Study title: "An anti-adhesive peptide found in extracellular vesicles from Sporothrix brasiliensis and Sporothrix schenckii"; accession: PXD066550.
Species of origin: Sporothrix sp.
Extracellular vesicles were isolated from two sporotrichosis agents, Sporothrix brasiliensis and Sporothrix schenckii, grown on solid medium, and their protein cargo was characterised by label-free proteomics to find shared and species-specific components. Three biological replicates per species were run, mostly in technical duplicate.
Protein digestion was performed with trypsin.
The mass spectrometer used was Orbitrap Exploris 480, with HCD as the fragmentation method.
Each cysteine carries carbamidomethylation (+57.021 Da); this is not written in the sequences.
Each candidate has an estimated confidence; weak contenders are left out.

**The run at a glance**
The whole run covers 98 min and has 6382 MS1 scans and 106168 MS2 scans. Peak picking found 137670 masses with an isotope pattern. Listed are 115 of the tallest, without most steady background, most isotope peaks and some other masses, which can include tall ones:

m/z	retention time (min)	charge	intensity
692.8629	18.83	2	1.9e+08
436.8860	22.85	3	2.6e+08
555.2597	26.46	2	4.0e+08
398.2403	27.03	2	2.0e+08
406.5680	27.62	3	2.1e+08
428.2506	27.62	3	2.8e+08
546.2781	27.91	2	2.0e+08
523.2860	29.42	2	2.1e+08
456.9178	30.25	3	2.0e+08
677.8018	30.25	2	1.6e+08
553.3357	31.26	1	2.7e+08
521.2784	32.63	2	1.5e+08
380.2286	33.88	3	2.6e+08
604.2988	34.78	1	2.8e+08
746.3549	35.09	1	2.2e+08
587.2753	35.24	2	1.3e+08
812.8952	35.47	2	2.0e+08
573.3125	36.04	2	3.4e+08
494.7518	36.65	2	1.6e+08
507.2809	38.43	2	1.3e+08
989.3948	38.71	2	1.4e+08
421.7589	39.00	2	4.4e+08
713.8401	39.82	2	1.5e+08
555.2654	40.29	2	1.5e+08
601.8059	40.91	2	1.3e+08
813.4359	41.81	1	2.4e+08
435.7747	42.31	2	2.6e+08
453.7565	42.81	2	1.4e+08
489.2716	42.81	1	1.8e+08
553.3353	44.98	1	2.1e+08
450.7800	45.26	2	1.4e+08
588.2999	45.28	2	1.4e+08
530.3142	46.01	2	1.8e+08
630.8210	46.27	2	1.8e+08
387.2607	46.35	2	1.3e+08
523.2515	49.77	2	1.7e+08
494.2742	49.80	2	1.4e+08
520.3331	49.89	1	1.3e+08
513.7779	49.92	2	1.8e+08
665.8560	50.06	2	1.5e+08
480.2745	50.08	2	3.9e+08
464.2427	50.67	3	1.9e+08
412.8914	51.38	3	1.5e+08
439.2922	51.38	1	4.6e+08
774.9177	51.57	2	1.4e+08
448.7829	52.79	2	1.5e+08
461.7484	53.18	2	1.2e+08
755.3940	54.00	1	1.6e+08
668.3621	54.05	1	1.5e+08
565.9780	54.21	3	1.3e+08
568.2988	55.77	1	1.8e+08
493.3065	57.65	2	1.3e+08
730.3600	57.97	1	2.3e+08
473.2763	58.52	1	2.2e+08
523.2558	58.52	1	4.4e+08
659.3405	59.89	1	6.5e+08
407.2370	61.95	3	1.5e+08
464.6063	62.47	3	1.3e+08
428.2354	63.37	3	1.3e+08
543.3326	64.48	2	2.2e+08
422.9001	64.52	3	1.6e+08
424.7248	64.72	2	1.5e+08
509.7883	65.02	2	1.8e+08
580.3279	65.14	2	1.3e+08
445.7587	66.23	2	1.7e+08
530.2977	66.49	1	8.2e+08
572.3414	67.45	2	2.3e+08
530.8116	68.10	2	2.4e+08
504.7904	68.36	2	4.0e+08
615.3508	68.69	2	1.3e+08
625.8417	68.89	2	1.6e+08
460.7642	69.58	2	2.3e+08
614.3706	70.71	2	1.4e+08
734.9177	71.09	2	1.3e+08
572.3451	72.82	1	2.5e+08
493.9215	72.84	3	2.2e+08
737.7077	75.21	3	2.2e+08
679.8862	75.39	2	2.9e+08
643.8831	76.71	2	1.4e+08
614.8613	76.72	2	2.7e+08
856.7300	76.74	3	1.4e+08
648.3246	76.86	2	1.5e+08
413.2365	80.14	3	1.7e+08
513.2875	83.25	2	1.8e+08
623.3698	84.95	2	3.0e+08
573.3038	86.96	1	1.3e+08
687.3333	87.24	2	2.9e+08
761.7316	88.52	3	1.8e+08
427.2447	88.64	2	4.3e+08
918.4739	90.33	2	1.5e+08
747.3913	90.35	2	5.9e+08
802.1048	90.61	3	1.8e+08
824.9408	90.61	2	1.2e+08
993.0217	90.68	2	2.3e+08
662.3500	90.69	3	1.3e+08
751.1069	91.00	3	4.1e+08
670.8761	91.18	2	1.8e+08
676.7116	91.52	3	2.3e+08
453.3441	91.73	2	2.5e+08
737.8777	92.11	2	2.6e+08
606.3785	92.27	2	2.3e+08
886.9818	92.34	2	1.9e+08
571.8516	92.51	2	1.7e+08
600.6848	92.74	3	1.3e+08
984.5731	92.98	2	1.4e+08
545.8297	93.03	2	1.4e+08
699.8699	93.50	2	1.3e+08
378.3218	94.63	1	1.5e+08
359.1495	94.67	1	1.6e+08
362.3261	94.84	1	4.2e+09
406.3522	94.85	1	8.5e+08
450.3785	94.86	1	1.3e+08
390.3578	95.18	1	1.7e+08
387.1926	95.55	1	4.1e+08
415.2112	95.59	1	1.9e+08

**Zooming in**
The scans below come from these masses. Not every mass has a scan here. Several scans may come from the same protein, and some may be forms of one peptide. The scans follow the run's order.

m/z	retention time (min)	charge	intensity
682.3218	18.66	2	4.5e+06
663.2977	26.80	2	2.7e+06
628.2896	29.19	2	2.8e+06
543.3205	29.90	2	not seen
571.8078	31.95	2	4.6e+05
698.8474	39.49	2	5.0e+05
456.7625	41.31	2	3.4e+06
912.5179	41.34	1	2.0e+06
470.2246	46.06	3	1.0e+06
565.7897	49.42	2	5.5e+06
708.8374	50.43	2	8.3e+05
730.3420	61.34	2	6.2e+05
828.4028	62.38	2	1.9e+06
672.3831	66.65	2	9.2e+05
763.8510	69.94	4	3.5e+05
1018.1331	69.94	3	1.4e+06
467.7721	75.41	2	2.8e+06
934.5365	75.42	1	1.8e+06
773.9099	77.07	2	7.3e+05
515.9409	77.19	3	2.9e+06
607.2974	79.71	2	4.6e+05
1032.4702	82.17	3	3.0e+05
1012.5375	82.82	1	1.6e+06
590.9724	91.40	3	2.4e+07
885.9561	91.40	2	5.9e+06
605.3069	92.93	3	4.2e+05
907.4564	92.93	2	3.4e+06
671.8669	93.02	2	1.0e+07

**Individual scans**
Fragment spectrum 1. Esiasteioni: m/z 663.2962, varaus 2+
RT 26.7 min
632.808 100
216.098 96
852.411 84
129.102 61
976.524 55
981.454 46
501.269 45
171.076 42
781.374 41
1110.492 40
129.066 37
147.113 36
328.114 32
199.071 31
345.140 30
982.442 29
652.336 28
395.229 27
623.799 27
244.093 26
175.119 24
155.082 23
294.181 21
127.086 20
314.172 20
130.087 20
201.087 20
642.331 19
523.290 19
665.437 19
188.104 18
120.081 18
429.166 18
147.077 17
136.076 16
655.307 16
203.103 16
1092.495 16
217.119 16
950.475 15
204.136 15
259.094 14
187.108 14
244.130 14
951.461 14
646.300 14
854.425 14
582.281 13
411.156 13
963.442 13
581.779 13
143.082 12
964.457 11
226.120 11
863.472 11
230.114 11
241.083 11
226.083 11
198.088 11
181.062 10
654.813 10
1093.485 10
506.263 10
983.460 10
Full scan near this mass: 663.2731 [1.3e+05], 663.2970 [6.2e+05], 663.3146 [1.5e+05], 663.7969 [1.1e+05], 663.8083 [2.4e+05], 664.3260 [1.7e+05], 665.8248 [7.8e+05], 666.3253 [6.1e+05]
Top hit: TNEEAEEQTFK (near certain)
Peak labels: immonium F at 120.081, y1-H2O at 129.102, y1-NH3 at 130.087, y1 at 147.113, a2 at 188.104, b2-H2O at 198.088, b2-NH3 at 199.071, int(EA) at 201.087, b2 at 216.098, int(NE-H2O) at 226.083, int(QT) at 230.114, int(EE-H2O) at 241.083, int(NE) at 244.093, int(EE) at 259.094, y2 at 294.181, b3-NH3 at 328.114, b3 at 345.140, y3 at 395.229, y4-NH3 at 506.263, y4 at 523.290, y5 at 652.336, y6 at 781.374, y7 at 852.411, y8-H2O at 963.442, y8 at 981.454, y9-H2O at 1092.495, y9 at 1110.492

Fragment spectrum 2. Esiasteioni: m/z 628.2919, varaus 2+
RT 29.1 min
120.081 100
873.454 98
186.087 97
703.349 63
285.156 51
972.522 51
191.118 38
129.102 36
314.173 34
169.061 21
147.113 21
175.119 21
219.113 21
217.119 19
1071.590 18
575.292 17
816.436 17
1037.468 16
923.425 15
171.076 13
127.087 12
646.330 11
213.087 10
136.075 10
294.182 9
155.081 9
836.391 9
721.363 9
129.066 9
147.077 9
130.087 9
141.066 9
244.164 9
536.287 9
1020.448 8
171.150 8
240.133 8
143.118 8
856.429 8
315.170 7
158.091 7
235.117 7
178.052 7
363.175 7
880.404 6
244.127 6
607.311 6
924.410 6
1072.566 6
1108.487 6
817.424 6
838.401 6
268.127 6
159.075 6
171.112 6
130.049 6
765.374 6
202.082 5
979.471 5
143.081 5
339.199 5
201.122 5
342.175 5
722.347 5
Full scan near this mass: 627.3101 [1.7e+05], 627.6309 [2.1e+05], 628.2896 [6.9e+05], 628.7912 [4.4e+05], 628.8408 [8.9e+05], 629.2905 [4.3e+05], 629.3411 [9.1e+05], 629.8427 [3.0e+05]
Top hit: FANSDNANQFK (near certain)
Peak labels: immonium F at 120.081, y1-H2O at 129.102, y1-NH3 at 130.087, y1 at 147.113, a2 at 191.118, b2 at 219.113, y2 at 294.182, y4 at 536.287, y6 at 721.363, y7 at 836.391, y8 at 923.425, y9-NH3 at 1020.448, y9 at 1037.468
Looks chimeric with: GQVVGLGAGQQSR, charge 2, m/z 628.84; its peaks: y1 at 175.119, b2 at 186.087, b3 at 285.156, y5 at 575.292, y6 at 646.330, y7 at 703.349, y8 at 816.436, y9 at 873.454, y10 at 972.522, y11 at 1071.590

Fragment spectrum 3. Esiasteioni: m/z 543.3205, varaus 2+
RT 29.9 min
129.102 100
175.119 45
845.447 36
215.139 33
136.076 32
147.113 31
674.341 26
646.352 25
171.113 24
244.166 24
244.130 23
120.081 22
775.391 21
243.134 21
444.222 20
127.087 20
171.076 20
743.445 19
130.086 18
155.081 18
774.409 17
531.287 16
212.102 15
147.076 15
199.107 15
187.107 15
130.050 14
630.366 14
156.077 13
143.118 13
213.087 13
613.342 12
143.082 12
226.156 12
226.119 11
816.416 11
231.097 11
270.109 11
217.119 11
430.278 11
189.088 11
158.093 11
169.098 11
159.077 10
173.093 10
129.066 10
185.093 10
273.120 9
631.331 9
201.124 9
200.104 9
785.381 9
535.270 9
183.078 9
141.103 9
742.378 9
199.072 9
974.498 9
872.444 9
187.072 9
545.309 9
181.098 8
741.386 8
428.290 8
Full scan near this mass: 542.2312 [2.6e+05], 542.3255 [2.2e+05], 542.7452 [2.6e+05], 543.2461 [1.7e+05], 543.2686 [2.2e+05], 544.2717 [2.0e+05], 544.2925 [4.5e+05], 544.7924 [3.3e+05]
Top hit: LGTALVQQQK (near certain)
Peak labels: y1-H2O at 129.102, y1-NH3 at 130.086, a2 at 143.118, y1 at 147.113, b2 at 171.113, a3 at 244.166, y4 at 531.287, y5-NH3 at 613.342, y5 at 630.366, y6 at 743.445

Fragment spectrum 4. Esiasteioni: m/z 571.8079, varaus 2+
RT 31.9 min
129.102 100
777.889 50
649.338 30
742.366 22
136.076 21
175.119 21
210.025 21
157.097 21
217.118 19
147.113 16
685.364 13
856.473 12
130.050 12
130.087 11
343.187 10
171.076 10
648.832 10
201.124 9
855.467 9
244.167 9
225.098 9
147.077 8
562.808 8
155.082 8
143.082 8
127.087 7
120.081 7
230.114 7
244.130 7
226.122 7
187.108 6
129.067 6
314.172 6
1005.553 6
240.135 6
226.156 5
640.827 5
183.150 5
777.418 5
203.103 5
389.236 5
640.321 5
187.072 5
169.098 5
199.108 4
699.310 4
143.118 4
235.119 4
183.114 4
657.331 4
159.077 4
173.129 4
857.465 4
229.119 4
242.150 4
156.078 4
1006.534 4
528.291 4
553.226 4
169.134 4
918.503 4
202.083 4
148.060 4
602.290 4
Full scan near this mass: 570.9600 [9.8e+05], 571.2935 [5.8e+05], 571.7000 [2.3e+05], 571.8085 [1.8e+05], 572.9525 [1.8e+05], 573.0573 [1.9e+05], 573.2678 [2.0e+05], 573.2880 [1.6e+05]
Top hit: HSVLESETLK (toss-up)
Peak labels: y1-H2O at 129.102, y1-NH3 at 130.087, y1 at 147.113, b2 at 225.098, precursor-H2O++ at 562.808, y8 at 918.503, y9 at 1005.553

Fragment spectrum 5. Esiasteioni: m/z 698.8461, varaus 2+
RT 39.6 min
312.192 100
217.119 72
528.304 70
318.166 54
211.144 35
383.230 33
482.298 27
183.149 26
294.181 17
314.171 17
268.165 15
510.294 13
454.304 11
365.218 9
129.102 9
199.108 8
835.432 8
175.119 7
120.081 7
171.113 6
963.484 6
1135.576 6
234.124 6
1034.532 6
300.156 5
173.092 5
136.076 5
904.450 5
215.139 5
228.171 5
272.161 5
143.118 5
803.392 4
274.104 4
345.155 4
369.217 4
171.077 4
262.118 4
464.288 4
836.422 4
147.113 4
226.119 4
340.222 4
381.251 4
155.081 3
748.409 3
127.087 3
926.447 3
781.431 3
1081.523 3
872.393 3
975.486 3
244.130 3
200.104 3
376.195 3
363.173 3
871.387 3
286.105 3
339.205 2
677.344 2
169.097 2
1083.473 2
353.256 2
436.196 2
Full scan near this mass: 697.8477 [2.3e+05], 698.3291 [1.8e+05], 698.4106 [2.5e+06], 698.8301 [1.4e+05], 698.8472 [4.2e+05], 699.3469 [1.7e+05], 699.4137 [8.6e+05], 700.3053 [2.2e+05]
Top hit: NFTAQSTSALGSGR (likely)
Peak labels: immonium F at 120.081, y1 at 175.119, a2 at 234.124, b2 at 262.118, b3-H2O at 345.155, b3 at 363.173, y4 at 376.195, y8 at 748.409, y9 at 835.432, y10 at 963.484, y11 at 1034.532, y12 at 1135.576

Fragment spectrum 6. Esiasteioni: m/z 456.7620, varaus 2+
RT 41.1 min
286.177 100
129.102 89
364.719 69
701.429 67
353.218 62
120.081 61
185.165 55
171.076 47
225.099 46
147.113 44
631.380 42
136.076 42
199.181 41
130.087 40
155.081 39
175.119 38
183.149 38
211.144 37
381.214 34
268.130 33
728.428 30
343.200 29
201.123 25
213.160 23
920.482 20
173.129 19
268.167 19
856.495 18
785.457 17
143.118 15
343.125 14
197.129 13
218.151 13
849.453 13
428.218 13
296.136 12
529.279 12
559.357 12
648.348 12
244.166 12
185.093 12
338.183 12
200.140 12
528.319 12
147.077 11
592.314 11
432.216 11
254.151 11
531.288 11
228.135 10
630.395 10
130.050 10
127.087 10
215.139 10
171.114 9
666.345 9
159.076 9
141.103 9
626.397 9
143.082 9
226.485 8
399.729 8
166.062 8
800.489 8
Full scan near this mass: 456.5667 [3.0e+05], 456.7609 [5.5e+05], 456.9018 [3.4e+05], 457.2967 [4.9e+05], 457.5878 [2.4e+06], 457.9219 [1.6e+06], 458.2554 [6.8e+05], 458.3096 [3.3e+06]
Top hit: [Acetyl]-AAPGVQSLK (very likely)
Peak labels: y1-H2O at 129.102, y1-NH3 at 130.087, y1 at 147.113, b2 at 185.093, a3 at 254.151, y7++ at 364.719, y6 at 631.380, y7 at 728.428

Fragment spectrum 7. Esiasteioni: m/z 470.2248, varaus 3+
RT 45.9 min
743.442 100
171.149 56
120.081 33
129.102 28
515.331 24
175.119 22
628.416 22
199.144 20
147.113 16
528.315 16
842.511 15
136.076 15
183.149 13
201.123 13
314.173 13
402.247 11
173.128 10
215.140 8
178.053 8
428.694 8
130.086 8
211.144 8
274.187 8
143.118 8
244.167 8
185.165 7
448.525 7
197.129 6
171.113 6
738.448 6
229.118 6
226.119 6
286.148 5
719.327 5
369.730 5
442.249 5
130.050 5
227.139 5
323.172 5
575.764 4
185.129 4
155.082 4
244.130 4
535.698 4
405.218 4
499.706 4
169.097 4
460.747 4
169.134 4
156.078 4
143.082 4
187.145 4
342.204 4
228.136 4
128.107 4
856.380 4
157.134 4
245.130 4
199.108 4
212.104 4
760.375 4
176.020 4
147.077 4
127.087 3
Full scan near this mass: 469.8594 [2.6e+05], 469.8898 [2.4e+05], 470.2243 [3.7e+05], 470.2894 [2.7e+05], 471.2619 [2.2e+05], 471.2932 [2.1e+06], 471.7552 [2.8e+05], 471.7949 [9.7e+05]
Top hit: SGIFFHDAEQEK with an M+1 precursor (likely)
Peak labels: immonium F at 120.081, y1-H2O at 129.102, y1-NH3 at 130.086, y1 at 147.113, b4 at 405.218, y7++ at 428.694, y9++ at 575.764, y6 at 719.327, y7 at 856.380

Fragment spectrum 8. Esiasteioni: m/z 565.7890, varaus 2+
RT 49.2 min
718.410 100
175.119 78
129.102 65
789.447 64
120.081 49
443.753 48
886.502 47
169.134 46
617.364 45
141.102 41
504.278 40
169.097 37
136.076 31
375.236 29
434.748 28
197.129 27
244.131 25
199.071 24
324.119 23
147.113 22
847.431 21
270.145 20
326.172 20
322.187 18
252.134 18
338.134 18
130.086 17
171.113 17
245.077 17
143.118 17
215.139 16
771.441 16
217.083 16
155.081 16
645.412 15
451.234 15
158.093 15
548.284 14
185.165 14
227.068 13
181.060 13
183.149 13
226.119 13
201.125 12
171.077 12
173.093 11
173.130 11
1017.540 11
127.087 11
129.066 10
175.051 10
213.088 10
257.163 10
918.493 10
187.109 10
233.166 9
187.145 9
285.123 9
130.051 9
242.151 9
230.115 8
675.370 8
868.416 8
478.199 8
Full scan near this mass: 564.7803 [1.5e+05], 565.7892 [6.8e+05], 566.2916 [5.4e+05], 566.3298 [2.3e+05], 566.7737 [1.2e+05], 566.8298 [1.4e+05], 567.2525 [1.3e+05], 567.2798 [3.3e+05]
Top hit: EDPATLESLR (near certain)
Peak labels: int(PA-CO) at 141.102, int(AT-H2O) at 155.081, y1-NH3 at 158.093, int(PA) at 169.097, int(AT) at 173.093, int(SL-CO) at 173.130, y1 at 175.119, int(TL-CO) at 187.145, int(TL-H2O) at 197.129, int(SL) at 201.125, int(DP) at 213.088, int(TL) at 215.139, a2 at 217.083, b2-H2O at 227.068, b2 at 245.077, int(PAT-H2O) at 252.134, int(PAT) at 270.145, b3-H2O at 324.119, y3 at 375.236, y8-H2O++ at 434.748, y8++ at 443.753, y4 at 504.278, y5 at 617.364, y6 at 718.410, y7-H2O at 771.441, y7 at 789.447, y8 at 886.502

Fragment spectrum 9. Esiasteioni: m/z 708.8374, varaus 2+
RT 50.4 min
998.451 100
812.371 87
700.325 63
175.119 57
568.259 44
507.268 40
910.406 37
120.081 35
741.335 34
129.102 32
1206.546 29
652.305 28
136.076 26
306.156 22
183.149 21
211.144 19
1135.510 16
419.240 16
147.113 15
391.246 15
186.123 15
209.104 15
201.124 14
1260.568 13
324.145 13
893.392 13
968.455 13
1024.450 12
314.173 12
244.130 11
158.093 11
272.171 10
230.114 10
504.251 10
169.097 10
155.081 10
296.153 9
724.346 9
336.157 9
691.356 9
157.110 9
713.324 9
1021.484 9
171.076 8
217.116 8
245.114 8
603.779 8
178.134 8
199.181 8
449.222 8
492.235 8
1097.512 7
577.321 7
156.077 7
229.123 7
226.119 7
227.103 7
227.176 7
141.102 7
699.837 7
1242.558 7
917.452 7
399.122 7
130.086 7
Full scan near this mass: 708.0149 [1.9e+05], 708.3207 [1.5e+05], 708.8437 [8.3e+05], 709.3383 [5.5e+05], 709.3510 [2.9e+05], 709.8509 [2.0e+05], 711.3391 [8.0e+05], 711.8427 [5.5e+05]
Top hit: RYEFQADNFAR (near certain)
Peak labels: immonium F at 120.081, immonium Y at 136.076, y1-H2O at 157.110, y1-NH3 at 158.093, y1 at 175.119, y4 at 507.268, precursor-H2O++ at 699.837, precursor-NH3++ at 700.325, b5 at 724.346, b7 at 910.406, y8 at 968.455, b8 at 1024.450, y9 at 1097.512, b10 at 1242.558, y10 at 1260.568

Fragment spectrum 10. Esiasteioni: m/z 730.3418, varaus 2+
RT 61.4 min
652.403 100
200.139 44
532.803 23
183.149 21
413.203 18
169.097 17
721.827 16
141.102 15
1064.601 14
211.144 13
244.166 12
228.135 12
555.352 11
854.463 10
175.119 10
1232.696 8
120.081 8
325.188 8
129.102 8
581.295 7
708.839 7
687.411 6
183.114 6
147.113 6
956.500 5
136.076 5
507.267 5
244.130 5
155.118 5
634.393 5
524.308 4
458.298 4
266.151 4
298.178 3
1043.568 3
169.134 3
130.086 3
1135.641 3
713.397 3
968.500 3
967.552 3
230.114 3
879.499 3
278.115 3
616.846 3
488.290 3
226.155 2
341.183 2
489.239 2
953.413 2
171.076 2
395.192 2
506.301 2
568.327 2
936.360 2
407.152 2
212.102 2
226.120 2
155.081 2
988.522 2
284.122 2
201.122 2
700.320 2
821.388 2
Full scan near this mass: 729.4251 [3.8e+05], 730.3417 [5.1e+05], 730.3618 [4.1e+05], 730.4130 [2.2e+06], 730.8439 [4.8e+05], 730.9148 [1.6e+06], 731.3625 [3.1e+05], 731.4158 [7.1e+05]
Top hit: not identified

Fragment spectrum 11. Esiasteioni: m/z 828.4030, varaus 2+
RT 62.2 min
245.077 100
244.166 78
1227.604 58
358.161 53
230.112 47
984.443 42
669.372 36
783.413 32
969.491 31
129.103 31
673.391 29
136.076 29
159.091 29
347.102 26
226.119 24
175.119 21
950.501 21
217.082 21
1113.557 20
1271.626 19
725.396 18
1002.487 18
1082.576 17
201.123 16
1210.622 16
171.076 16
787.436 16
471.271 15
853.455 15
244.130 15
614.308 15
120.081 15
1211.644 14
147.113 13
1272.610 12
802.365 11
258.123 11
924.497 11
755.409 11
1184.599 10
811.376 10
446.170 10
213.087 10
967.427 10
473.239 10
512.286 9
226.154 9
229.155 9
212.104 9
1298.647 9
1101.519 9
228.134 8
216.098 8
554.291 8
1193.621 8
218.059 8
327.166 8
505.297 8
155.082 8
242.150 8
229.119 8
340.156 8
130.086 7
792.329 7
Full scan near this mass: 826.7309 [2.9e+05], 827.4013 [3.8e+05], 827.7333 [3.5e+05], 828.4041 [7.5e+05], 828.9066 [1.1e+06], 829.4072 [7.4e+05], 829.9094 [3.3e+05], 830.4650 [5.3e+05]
Top hit: CGEVQLWNPTPAQR (near certain)
Peak labels: immonium W at 159.091, y1 at 175.119, b2 at 218.059, b3 at 347.102, b4 at 446.170, y4 at 471.271, y6 at 669.372, y7 at 783.413, y8 at 969.491, y9 at 1082.576

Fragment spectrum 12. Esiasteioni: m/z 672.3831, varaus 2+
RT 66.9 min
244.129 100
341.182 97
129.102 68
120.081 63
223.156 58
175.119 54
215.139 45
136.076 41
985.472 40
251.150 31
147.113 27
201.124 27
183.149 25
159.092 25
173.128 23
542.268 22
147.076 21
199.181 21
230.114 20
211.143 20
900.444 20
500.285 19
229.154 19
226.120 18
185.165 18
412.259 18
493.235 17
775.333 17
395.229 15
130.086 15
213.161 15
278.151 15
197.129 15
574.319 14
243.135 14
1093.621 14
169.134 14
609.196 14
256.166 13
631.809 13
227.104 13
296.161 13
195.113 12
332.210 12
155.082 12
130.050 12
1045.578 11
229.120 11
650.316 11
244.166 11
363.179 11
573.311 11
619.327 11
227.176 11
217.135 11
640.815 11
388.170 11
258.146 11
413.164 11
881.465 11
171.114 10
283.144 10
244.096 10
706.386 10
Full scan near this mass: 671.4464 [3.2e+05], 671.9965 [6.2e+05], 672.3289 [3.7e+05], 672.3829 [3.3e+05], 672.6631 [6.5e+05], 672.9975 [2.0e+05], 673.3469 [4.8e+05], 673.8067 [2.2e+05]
Top hit: HIVIYDTLIEK (very likely)
Peak labels: y1-H2O at 129.102, y1-NH3 at 130.086, immonium Y at 136.076, y1 at 147.113, a2 at 223.156, b2 at 251.150, y2-H2O at 258.146, b3-H2O at 332.210, y7 at 881.465, y9 at 1093.621

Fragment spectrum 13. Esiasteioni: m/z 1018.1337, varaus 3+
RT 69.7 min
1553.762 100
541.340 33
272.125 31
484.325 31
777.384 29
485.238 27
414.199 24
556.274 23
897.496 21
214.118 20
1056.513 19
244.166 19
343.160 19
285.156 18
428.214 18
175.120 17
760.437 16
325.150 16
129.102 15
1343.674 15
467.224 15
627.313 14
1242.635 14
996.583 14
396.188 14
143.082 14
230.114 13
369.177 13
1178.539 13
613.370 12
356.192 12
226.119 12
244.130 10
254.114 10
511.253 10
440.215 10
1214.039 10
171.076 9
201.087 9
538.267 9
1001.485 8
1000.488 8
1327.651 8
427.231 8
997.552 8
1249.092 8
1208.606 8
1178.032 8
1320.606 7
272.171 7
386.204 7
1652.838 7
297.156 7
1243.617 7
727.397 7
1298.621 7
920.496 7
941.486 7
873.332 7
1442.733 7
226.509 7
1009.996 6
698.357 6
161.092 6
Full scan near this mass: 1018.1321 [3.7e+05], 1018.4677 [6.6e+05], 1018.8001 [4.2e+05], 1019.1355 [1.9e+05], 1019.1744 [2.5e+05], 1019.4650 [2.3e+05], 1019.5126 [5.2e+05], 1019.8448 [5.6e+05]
Top hit: EAAAAAAAAGGDDDDQVPESEDVHFEPVIR (near certain)
Peak labels: int(AA) at 143.082, y1 at 175.120, b2 at 201.087, int(AAA) at 214.118, a3 at 244.130, b3-H2O at 254.114, b3 at 272.125, int(AAAA) at 285.156, b4-H2O at 325.150, b4 at 343.160, a5 at 386.204, b5-H2O at 396.188, b5 at 414.199, int(DQVP) at 440.215, b6-H2O at 467.224, y4 at 484.325, b6 at 485.238, b7-H2O at 538.267, b7 at 556.274, y5 at 613.370, b8 at 627.313, b9 at 698.357, y6 at 760.437, y13++ at 777.384, y7 at 897.496, y21++ at 1178.032, y21++ isotope at 1178.539, y13 at 1553.762, y14 at 1652.838

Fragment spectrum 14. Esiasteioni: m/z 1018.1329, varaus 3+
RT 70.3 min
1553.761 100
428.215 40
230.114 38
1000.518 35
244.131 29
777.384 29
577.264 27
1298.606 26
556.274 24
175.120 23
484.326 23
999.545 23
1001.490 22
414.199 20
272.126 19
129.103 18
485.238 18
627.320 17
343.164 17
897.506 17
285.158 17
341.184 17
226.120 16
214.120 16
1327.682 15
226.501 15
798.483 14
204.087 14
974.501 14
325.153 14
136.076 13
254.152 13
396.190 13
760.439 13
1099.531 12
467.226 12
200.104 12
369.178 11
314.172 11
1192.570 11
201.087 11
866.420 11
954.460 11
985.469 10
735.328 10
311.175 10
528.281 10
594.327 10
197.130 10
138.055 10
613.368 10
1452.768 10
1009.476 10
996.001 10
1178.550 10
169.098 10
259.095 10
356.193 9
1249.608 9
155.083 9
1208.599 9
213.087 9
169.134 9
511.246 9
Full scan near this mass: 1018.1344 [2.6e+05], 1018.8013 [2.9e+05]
Same precursor as scan 13. Recurring here: scan 13's b8, y1, y4, y5, y6, y7, y13 and y13++.
Top hit: EAAAAAAAAGGDDDDQVPESEDVHFEPVIR (very likely)
Peak labels: y1 at 175.120, int(AAG) at 200.104, b2 at 201.087, int(AAA) at 214.120, a3 at 244.131, b3 at 272.126, int(AAAA) at 285.158, b4-H2O at 325.153, b4 at 343.164, b5-H2O at 396.190, b5 at 414.199, b6-H2O at 467.226, y4 at 484.326, b6 at 485.238, a7 at 528.281, b7 at 556.274, y5 at 613.368, b8 at 627.320, y6 at 760.439, y13++ at 777.384, y7 at 897.506, y11 at 1327.682, y13 at 1553.761

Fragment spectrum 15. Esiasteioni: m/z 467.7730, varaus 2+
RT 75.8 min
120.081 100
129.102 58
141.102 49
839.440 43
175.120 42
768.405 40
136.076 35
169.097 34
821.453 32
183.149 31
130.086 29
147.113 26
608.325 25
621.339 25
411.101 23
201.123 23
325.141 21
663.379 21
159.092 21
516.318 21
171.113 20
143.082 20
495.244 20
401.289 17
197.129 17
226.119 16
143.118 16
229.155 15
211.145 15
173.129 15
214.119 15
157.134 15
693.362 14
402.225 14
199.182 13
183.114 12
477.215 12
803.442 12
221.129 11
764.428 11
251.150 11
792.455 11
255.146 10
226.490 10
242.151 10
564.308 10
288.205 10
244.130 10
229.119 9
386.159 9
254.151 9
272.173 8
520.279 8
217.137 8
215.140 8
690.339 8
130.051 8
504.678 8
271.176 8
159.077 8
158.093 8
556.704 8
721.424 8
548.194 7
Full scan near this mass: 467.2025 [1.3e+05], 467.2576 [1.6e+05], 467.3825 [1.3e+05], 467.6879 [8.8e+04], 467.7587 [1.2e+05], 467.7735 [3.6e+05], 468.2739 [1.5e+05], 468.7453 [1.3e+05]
Top hit: LGTFDLLR (near certain)
Peak labels: immonium F at 120.081, a2 at 143.118, y1-NH3 at 158.093, b2 at 171.113, y1 at 175.120, b3-H2O at 254.151, y2-NH3 at 271.176, y2 at 288.205, y3 at 401.289, y7-H2O++ at 402.225, y4 at 516.318, y5 at 663.379, y6 at 764.428, y7-H2O at 803.442, y7 at 821.453

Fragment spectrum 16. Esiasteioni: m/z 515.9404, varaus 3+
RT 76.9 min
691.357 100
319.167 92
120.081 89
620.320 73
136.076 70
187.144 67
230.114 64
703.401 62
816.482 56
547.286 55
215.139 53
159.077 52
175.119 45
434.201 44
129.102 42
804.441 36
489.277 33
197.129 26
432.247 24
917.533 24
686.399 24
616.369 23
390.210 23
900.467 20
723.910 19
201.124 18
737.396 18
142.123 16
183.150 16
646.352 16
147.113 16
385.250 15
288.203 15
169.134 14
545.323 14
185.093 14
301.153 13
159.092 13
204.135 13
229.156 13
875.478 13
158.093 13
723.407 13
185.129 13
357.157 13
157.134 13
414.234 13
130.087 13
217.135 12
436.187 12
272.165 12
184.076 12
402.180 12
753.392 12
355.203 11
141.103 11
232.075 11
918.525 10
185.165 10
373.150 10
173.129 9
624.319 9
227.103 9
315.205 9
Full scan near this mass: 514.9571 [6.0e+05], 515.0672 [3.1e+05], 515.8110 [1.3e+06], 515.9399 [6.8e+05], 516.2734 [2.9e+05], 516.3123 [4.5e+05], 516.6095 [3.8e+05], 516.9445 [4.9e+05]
Top hit: FPLHELYVIDGSR (near certain)
Peak labels: immonium F at 120.081, immonium Y at 136.076, y1-NH3 at 158.093, y1 at 175.119, a2 at 217.135, y3 at 319.167, y4 at 434.201, y5 at 547.286, b5 at 624.319, y6 at 646.352, y12-NH3++ at 691.357, b6 at 737.396, int(PLHELY) at 753.392, b7 at 900.467

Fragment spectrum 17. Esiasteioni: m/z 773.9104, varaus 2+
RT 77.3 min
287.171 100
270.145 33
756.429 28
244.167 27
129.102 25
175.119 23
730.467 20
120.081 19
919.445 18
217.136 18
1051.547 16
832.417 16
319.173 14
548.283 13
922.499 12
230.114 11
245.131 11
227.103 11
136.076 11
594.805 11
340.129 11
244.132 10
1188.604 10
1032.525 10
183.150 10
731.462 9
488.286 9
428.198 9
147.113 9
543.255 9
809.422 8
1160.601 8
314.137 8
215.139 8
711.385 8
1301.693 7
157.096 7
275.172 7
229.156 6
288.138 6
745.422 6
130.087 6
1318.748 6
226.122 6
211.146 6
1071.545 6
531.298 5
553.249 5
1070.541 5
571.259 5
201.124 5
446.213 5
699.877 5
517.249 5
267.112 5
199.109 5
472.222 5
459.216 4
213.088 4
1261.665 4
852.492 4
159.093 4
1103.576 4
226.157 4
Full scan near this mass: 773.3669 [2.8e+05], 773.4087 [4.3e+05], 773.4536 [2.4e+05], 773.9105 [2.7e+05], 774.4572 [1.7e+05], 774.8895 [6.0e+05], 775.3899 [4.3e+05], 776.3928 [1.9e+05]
Top hit: FPLHELYVIDGSR with an M+1 precursor (near certain)
Peak labels: immonium F at 120.081, immonium Y at 136.076, y1 at 175.119, a2 at 217.136, b2 at 245.131, y3 at 319.173, int(HELY) at 543.255, y10++ at 594.805, y12++ at 699.877, y7 at 809.422, y8 at 922.499, y9 at 1051.547, y10 at 1188.604, y11 at 1301.693

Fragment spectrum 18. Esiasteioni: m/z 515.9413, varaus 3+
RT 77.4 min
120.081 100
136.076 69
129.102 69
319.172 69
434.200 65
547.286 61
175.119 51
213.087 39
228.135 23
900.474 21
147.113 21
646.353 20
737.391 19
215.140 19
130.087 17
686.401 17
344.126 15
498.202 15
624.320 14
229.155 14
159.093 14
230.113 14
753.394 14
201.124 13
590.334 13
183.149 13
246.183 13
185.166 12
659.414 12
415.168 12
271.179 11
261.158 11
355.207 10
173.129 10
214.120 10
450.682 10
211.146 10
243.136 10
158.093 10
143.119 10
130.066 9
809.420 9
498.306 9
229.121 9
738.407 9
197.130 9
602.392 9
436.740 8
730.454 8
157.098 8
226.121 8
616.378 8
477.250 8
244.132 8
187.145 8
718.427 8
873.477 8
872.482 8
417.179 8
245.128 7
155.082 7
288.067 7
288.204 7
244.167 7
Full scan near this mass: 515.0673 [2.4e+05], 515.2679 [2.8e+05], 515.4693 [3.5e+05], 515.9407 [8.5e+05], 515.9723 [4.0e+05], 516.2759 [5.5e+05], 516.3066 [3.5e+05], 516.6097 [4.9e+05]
Same precursor as scan 16. The peaks in common include that scan's b5, b6, b7, y1, y3, y4, y5 and y6.
Top hit: FPLHELYVIDGSR (near certain)
Peak labels: immonium F at 120.081, immonium Y at 136.076, y1-NH3 at 158.093, y1 at 175.119, int(PL-CO) at 183.149, int(PL) at 211.146, int(EL-CO) at 215.140, int(EL) at 243.136, b2 at 245.128, y3 at 319.172, y4-NH3 at 417.179, y4 at 434.200, y5 at 547.286, int(PLHEL) at 590.334, b5 at 624.320, y6 at 646.353, b6 at 737.391, int(PLHELY) at 753.394, y7 at 809.420, b7 at 900.474

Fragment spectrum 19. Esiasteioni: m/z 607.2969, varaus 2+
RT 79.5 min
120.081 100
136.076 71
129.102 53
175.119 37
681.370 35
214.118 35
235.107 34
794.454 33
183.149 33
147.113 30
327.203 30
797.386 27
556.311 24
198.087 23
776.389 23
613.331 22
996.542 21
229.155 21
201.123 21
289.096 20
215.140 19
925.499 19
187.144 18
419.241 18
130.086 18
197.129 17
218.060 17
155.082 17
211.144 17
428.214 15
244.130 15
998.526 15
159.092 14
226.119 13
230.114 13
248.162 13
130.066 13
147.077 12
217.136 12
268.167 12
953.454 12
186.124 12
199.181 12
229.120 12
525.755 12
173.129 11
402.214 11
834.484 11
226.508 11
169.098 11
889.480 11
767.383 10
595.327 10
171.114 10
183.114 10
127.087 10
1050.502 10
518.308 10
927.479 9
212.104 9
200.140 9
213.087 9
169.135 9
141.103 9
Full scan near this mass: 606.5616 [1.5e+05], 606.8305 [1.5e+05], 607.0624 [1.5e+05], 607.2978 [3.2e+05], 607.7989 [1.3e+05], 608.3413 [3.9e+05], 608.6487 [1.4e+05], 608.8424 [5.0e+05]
Top hit: GCAMLYVPFR (near certain)
Peak labels: immonium F at 120.081, immonium Y at 136.076, y1 at 175.119, b2 at 218.060, b3 at 289.096, y3-NH3 at 402.214, y3 at 419.241, y4 at 518.308, y5 at 681.370, y6 at 794.454, y7 at 925.499, y8 at 996.542

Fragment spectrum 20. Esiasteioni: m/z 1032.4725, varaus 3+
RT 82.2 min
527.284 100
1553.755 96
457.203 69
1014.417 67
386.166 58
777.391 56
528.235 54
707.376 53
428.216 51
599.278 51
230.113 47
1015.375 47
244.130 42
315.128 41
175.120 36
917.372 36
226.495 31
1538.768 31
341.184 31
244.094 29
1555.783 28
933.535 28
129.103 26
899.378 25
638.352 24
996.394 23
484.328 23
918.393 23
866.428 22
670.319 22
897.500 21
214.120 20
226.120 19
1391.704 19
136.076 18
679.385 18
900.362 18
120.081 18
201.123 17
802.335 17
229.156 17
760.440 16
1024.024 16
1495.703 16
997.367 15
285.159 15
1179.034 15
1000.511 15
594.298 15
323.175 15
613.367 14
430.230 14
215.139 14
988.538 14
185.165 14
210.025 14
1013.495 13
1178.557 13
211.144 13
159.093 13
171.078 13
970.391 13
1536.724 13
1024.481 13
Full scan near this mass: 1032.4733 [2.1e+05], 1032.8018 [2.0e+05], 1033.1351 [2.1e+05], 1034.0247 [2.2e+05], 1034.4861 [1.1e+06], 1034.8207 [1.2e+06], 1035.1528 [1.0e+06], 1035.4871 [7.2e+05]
Top hit: [Carbamyl]-EAAAAAAAAGGDDDDQVPESEDVHFEPVIR (toss-up)
Peak labels: immonium F at 120.081, y1 at 175.120, int(AAA) at 214.120, b2 at 244.094, int(AAAA) at 285.159, b3 at 315.128, b4 at 386.166, b5 at 457.203, y4 at 484.328, b6 at 528.235, b7 at 599.278, y5 at 613.367, b8 at 670.319, y6 at 760.440, y13++ at 777.391, y7 at 897.500, y13-NH3 at 1536.724, y13 at 1553.755

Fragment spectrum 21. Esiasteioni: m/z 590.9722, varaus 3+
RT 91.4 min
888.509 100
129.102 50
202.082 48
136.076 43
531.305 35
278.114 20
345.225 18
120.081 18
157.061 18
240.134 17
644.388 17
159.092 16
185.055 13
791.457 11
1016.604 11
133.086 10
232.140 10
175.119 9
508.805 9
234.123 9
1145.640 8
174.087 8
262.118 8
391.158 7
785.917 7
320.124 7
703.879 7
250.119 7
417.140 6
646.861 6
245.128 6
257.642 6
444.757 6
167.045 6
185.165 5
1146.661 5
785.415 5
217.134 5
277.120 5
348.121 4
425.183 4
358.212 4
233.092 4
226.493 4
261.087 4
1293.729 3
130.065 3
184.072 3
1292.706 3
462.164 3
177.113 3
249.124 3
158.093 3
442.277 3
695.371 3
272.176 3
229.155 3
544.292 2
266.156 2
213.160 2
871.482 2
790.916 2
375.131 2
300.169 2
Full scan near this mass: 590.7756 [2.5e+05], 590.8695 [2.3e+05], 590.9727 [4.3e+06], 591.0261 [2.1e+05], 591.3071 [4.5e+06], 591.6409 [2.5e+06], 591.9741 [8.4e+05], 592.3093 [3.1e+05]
Top hit: SNYNFEKPFLWLGR (near certain)
Peak labels: immonium F at 120.081, immonium Y at 136.076, y1-NH3 at 158.093, immonium W at 159.092, a2 at 174.087, y1 at 175.119, b2-H2O at 184.072, b2-NH3 at 185.055, b2 at 202.082, int(PF-CO) at 217.134, y2 at 232.140, int(NF-CO) at 234.123, int(PF) at 245.128, int(FE-CO) at 249.124, int(NY-CO) at 250.119, y4-NH3++ at 257.642, int(NF) at 262.118, y4++ at 266.156, int(LW-CO) at 272.176, int(FE) at 277.120, int(NY) at 278.114, int(LW) at 300.169, y3 at 345.225, b3-NH3 at 348.121, int(PFL) at 358.212, int(NFE) at 391.158, int(YNF) at 425.183, y7++ at 444.757, b4-NH3 at 462.164, y8++ at 508.805, y4 at 531.305, int(PFLW) at 544.292, y5 at 644.388, y10++ at 646.861, y11-NH3++ at 695.371, y11++ at 703.879, y12++ at 785.415, y12++ isotope at 785.917, y6 at 791.457, y7-NH3 at 871.482, y7 at 888.509, y8 at 1016.604, y9 at 1145.640, y10 at 1292.706

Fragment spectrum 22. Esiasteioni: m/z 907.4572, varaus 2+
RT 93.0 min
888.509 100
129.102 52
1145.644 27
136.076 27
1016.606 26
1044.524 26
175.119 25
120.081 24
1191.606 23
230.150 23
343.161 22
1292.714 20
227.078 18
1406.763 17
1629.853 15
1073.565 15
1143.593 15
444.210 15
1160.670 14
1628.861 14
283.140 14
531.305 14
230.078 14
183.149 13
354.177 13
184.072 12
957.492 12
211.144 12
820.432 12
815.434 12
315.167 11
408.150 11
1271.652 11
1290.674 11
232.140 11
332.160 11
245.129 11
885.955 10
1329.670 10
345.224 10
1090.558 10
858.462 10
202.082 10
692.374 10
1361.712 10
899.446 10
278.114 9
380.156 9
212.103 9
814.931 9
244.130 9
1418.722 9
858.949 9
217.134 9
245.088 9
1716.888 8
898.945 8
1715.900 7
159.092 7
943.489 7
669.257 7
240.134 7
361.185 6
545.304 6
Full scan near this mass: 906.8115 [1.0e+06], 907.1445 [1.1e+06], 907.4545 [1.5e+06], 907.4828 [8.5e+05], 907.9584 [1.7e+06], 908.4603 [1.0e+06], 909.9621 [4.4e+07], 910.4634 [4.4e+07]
Compared with scan 21, the neutral mass is about 43.01 Da heavier. Shared peaks include scan 21's y1, y2, y3, y4, y7, y8, y9 and y10. Shifted by that mass: that scan's b2 to 245.088.
Top hit: [Carbamyl]-SNYNFEKPFLWLGR (very likely)
Peak labels: immonium F at 120.081, immonium Y at 136.076, immonium W at 159.092, y1 at 175.119, b2-H2O at 227.078, y2 at 232.140, b2 at 245.088, y3 at 345.224, a3 at 380.156, b3 at 408.150, y4 at 531.305, b5 at 669.257, y7 at 888.509, precursor-NH3++ at 898.945, precursor-NH3++ isotope at 899.446, y8 at 1016.606, y9 at 1145.644, y10 at 1292.714, y11 at 1406.763

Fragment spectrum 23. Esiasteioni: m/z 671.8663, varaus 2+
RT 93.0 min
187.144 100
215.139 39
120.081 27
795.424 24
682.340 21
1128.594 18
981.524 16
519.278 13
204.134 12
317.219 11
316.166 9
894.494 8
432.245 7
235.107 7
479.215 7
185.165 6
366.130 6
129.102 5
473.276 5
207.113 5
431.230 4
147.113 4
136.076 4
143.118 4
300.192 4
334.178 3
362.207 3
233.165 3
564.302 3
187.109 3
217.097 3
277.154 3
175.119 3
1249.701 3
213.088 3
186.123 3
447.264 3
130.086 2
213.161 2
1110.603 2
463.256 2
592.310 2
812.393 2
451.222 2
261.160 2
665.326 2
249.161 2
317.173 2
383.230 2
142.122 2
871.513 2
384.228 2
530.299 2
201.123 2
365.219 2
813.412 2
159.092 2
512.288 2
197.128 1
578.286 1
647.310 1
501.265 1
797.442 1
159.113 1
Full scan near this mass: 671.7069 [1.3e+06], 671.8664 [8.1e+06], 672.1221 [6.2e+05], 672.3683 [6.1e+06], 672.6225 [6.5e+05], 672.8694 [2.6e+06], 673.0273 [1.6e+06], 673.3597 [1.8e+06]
Top hit: TLFSVLYSDIGK (near certain)
Peak labels: immonium F at 120.081, y1-H2O at 129.102, y1-NH3 at 130.086, immonium Y at 136.076, y1 at 147.113, int(VL-CO) at 185.165, y2-H2O at 186.123, y2-NH3 at 187.109, a2 at 187.144, b2-H2O at 197.128, y2 at 204.134, int(FS-CO) at 207.113, int(VL) at 213.161, b2 at 215.139, int(FS-H2O) at 217.097, int(LF-CO) at 233.165, int(FS) at 235.107, int(LY-CO) at 249.161, int(LF) at 261.160, int(LY) at 277.154, y3-NH3 at 300.192, int(FSV-H2O) at 316.166, y3 at 317.219, int(FSV) at 334.178, b3 at 362.207, int(YSD) at 366.130, b4-H2O at 431.230, y4 at 432.245, int(SVLY) at 463.256, int(LYSD) at 479.215, y5-H2O at 501.265, y5 at 519.278, b5-H2O at 530.299, y6 at 682.340, y7 at 795.424, y8 at 894.494, y9 at 981.524, y10 at 1128.594

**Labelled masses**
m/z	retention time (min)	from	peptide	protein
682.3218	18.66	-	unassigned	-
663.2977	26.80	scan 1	TNEEAEEQTFK	sbp1
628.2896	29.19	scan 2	FANSDNANQFK	sbp1
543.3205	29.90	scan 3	LGTALVQQQK	PH domain-containing protein (A0ABP0B7T4)
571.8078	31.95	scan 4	HSVLESETLK (only a guess)	PH domain-containing protein (A0ABP0B7T4), if the peptide is right
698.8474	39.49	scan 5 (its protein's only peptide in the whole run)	NFTAQSTSALGSGR (uncertain)	DUF1776-domain-containing protein (A0ABP0AUB7), if the peptide is right (rests on one peptide)
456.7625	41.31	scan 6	[Acetyl]-AAPGVQSLK	RAC1
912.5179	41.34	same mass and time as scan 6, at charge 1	[Acetyl]-AAPGVQSLK	RAC1
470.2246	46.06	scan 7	SGIFFHDAEQEK with an M+1 precursor (uncertain)	mxr1, if the peptide is right
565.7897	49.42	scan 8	EDPATLESLR	RAC1
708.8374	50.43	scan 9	RYEFQADNFAR	STE24
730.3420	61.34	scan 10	unassigned	-
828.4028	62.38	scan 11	CGEVQLWNPTPAQR	LYC1 C-terminal domain-containing protein (A0ABP0DM78)
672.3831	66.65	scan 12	HIVIYDTLIEK	STE24
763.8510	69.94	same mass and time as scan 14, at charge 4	EAAAAAAAAGGDDDDQVPESEDVHFEPVIR	sbp1
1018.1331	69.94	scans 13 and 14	EAAAAAAAAGGDDDDQVPESEDVHFEPVIR	sbp1
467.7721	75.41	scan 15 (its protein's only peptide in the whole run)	LGTFDLLR	Selenoprotein O (A0ABP0BDE4) (rests on one peptide)
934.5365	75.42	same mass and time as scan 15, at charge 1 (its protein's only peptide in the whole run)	LGTFDLLR	Selenoprotein O (A0ABP0BDE4) (rests on one peptide)
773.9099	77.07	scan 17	FPLHELYVIDGSR with an M+1 precursor	STE24
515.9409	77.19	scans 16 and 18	FPLHELYVIDGSR	STE24
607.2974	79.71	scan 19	GCAMLYVPFR	Aminotransferase class V domain-containing protein (A0ABP0D8R3)
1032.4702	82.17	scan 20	[Carbamyl]-EAAAAAAAAGGDDDDQVPESEDVHFEPVIR (only a guess)	sbp1, if the peptide is right
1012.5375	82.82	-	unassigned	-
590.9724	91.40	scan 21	SNYNFEKPFLWLGR	GSP1
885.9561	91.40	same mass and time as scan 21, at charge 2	SNYNFEKPFLWLGR	GSP1
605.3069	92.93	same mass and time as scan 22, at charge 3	[Carbamyl]-SNYNFEKPFLWLGR	GSP1
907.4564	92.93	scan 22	[Carbamyl]-SNYNFEKPFLWLGR	GSP1
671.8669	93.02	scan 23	TLFSVLYSDIGK	LYC1 C-terminal domain-containing protein (A0ABP0DM78)

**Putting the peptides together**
- Scans 1, 2, 13 and 14: 3 peptides of Ran GTPase binding protein Sbp1 (sbp1, A0ABP0B0W1, Sporothrix eucalyptigena). These scans cover residues 54-83, 92-102 and 192-202 of its 254 residues. Scan 20 may belong here too.
- Scans 6 and 8: 2 peptides of Rho GTPase protein rac1 (RAC1, A0ABP0B7B4, Sporothrix eucalyptigena). These scans cover residues 2-10 and 126-135 of its 199 residues.
- Scans 9, 12, 16, 17 and 18: 3 peptides of CAAX prenyl protease (STE24, A0ABP0BGU2, Sporothrix eucalyptigena). These scans cover residues 247-259, 276-286 and 374-384 of its 463 residues.
- Scans 11 and 23: 2 peptides of LYC1 C-terminal domain-containing protein (SEPCBS57363_002955, A0ABP0DM78, Sporothrix epigloea). These scans cover residues 164-175 and 383-396 of its 441 residues.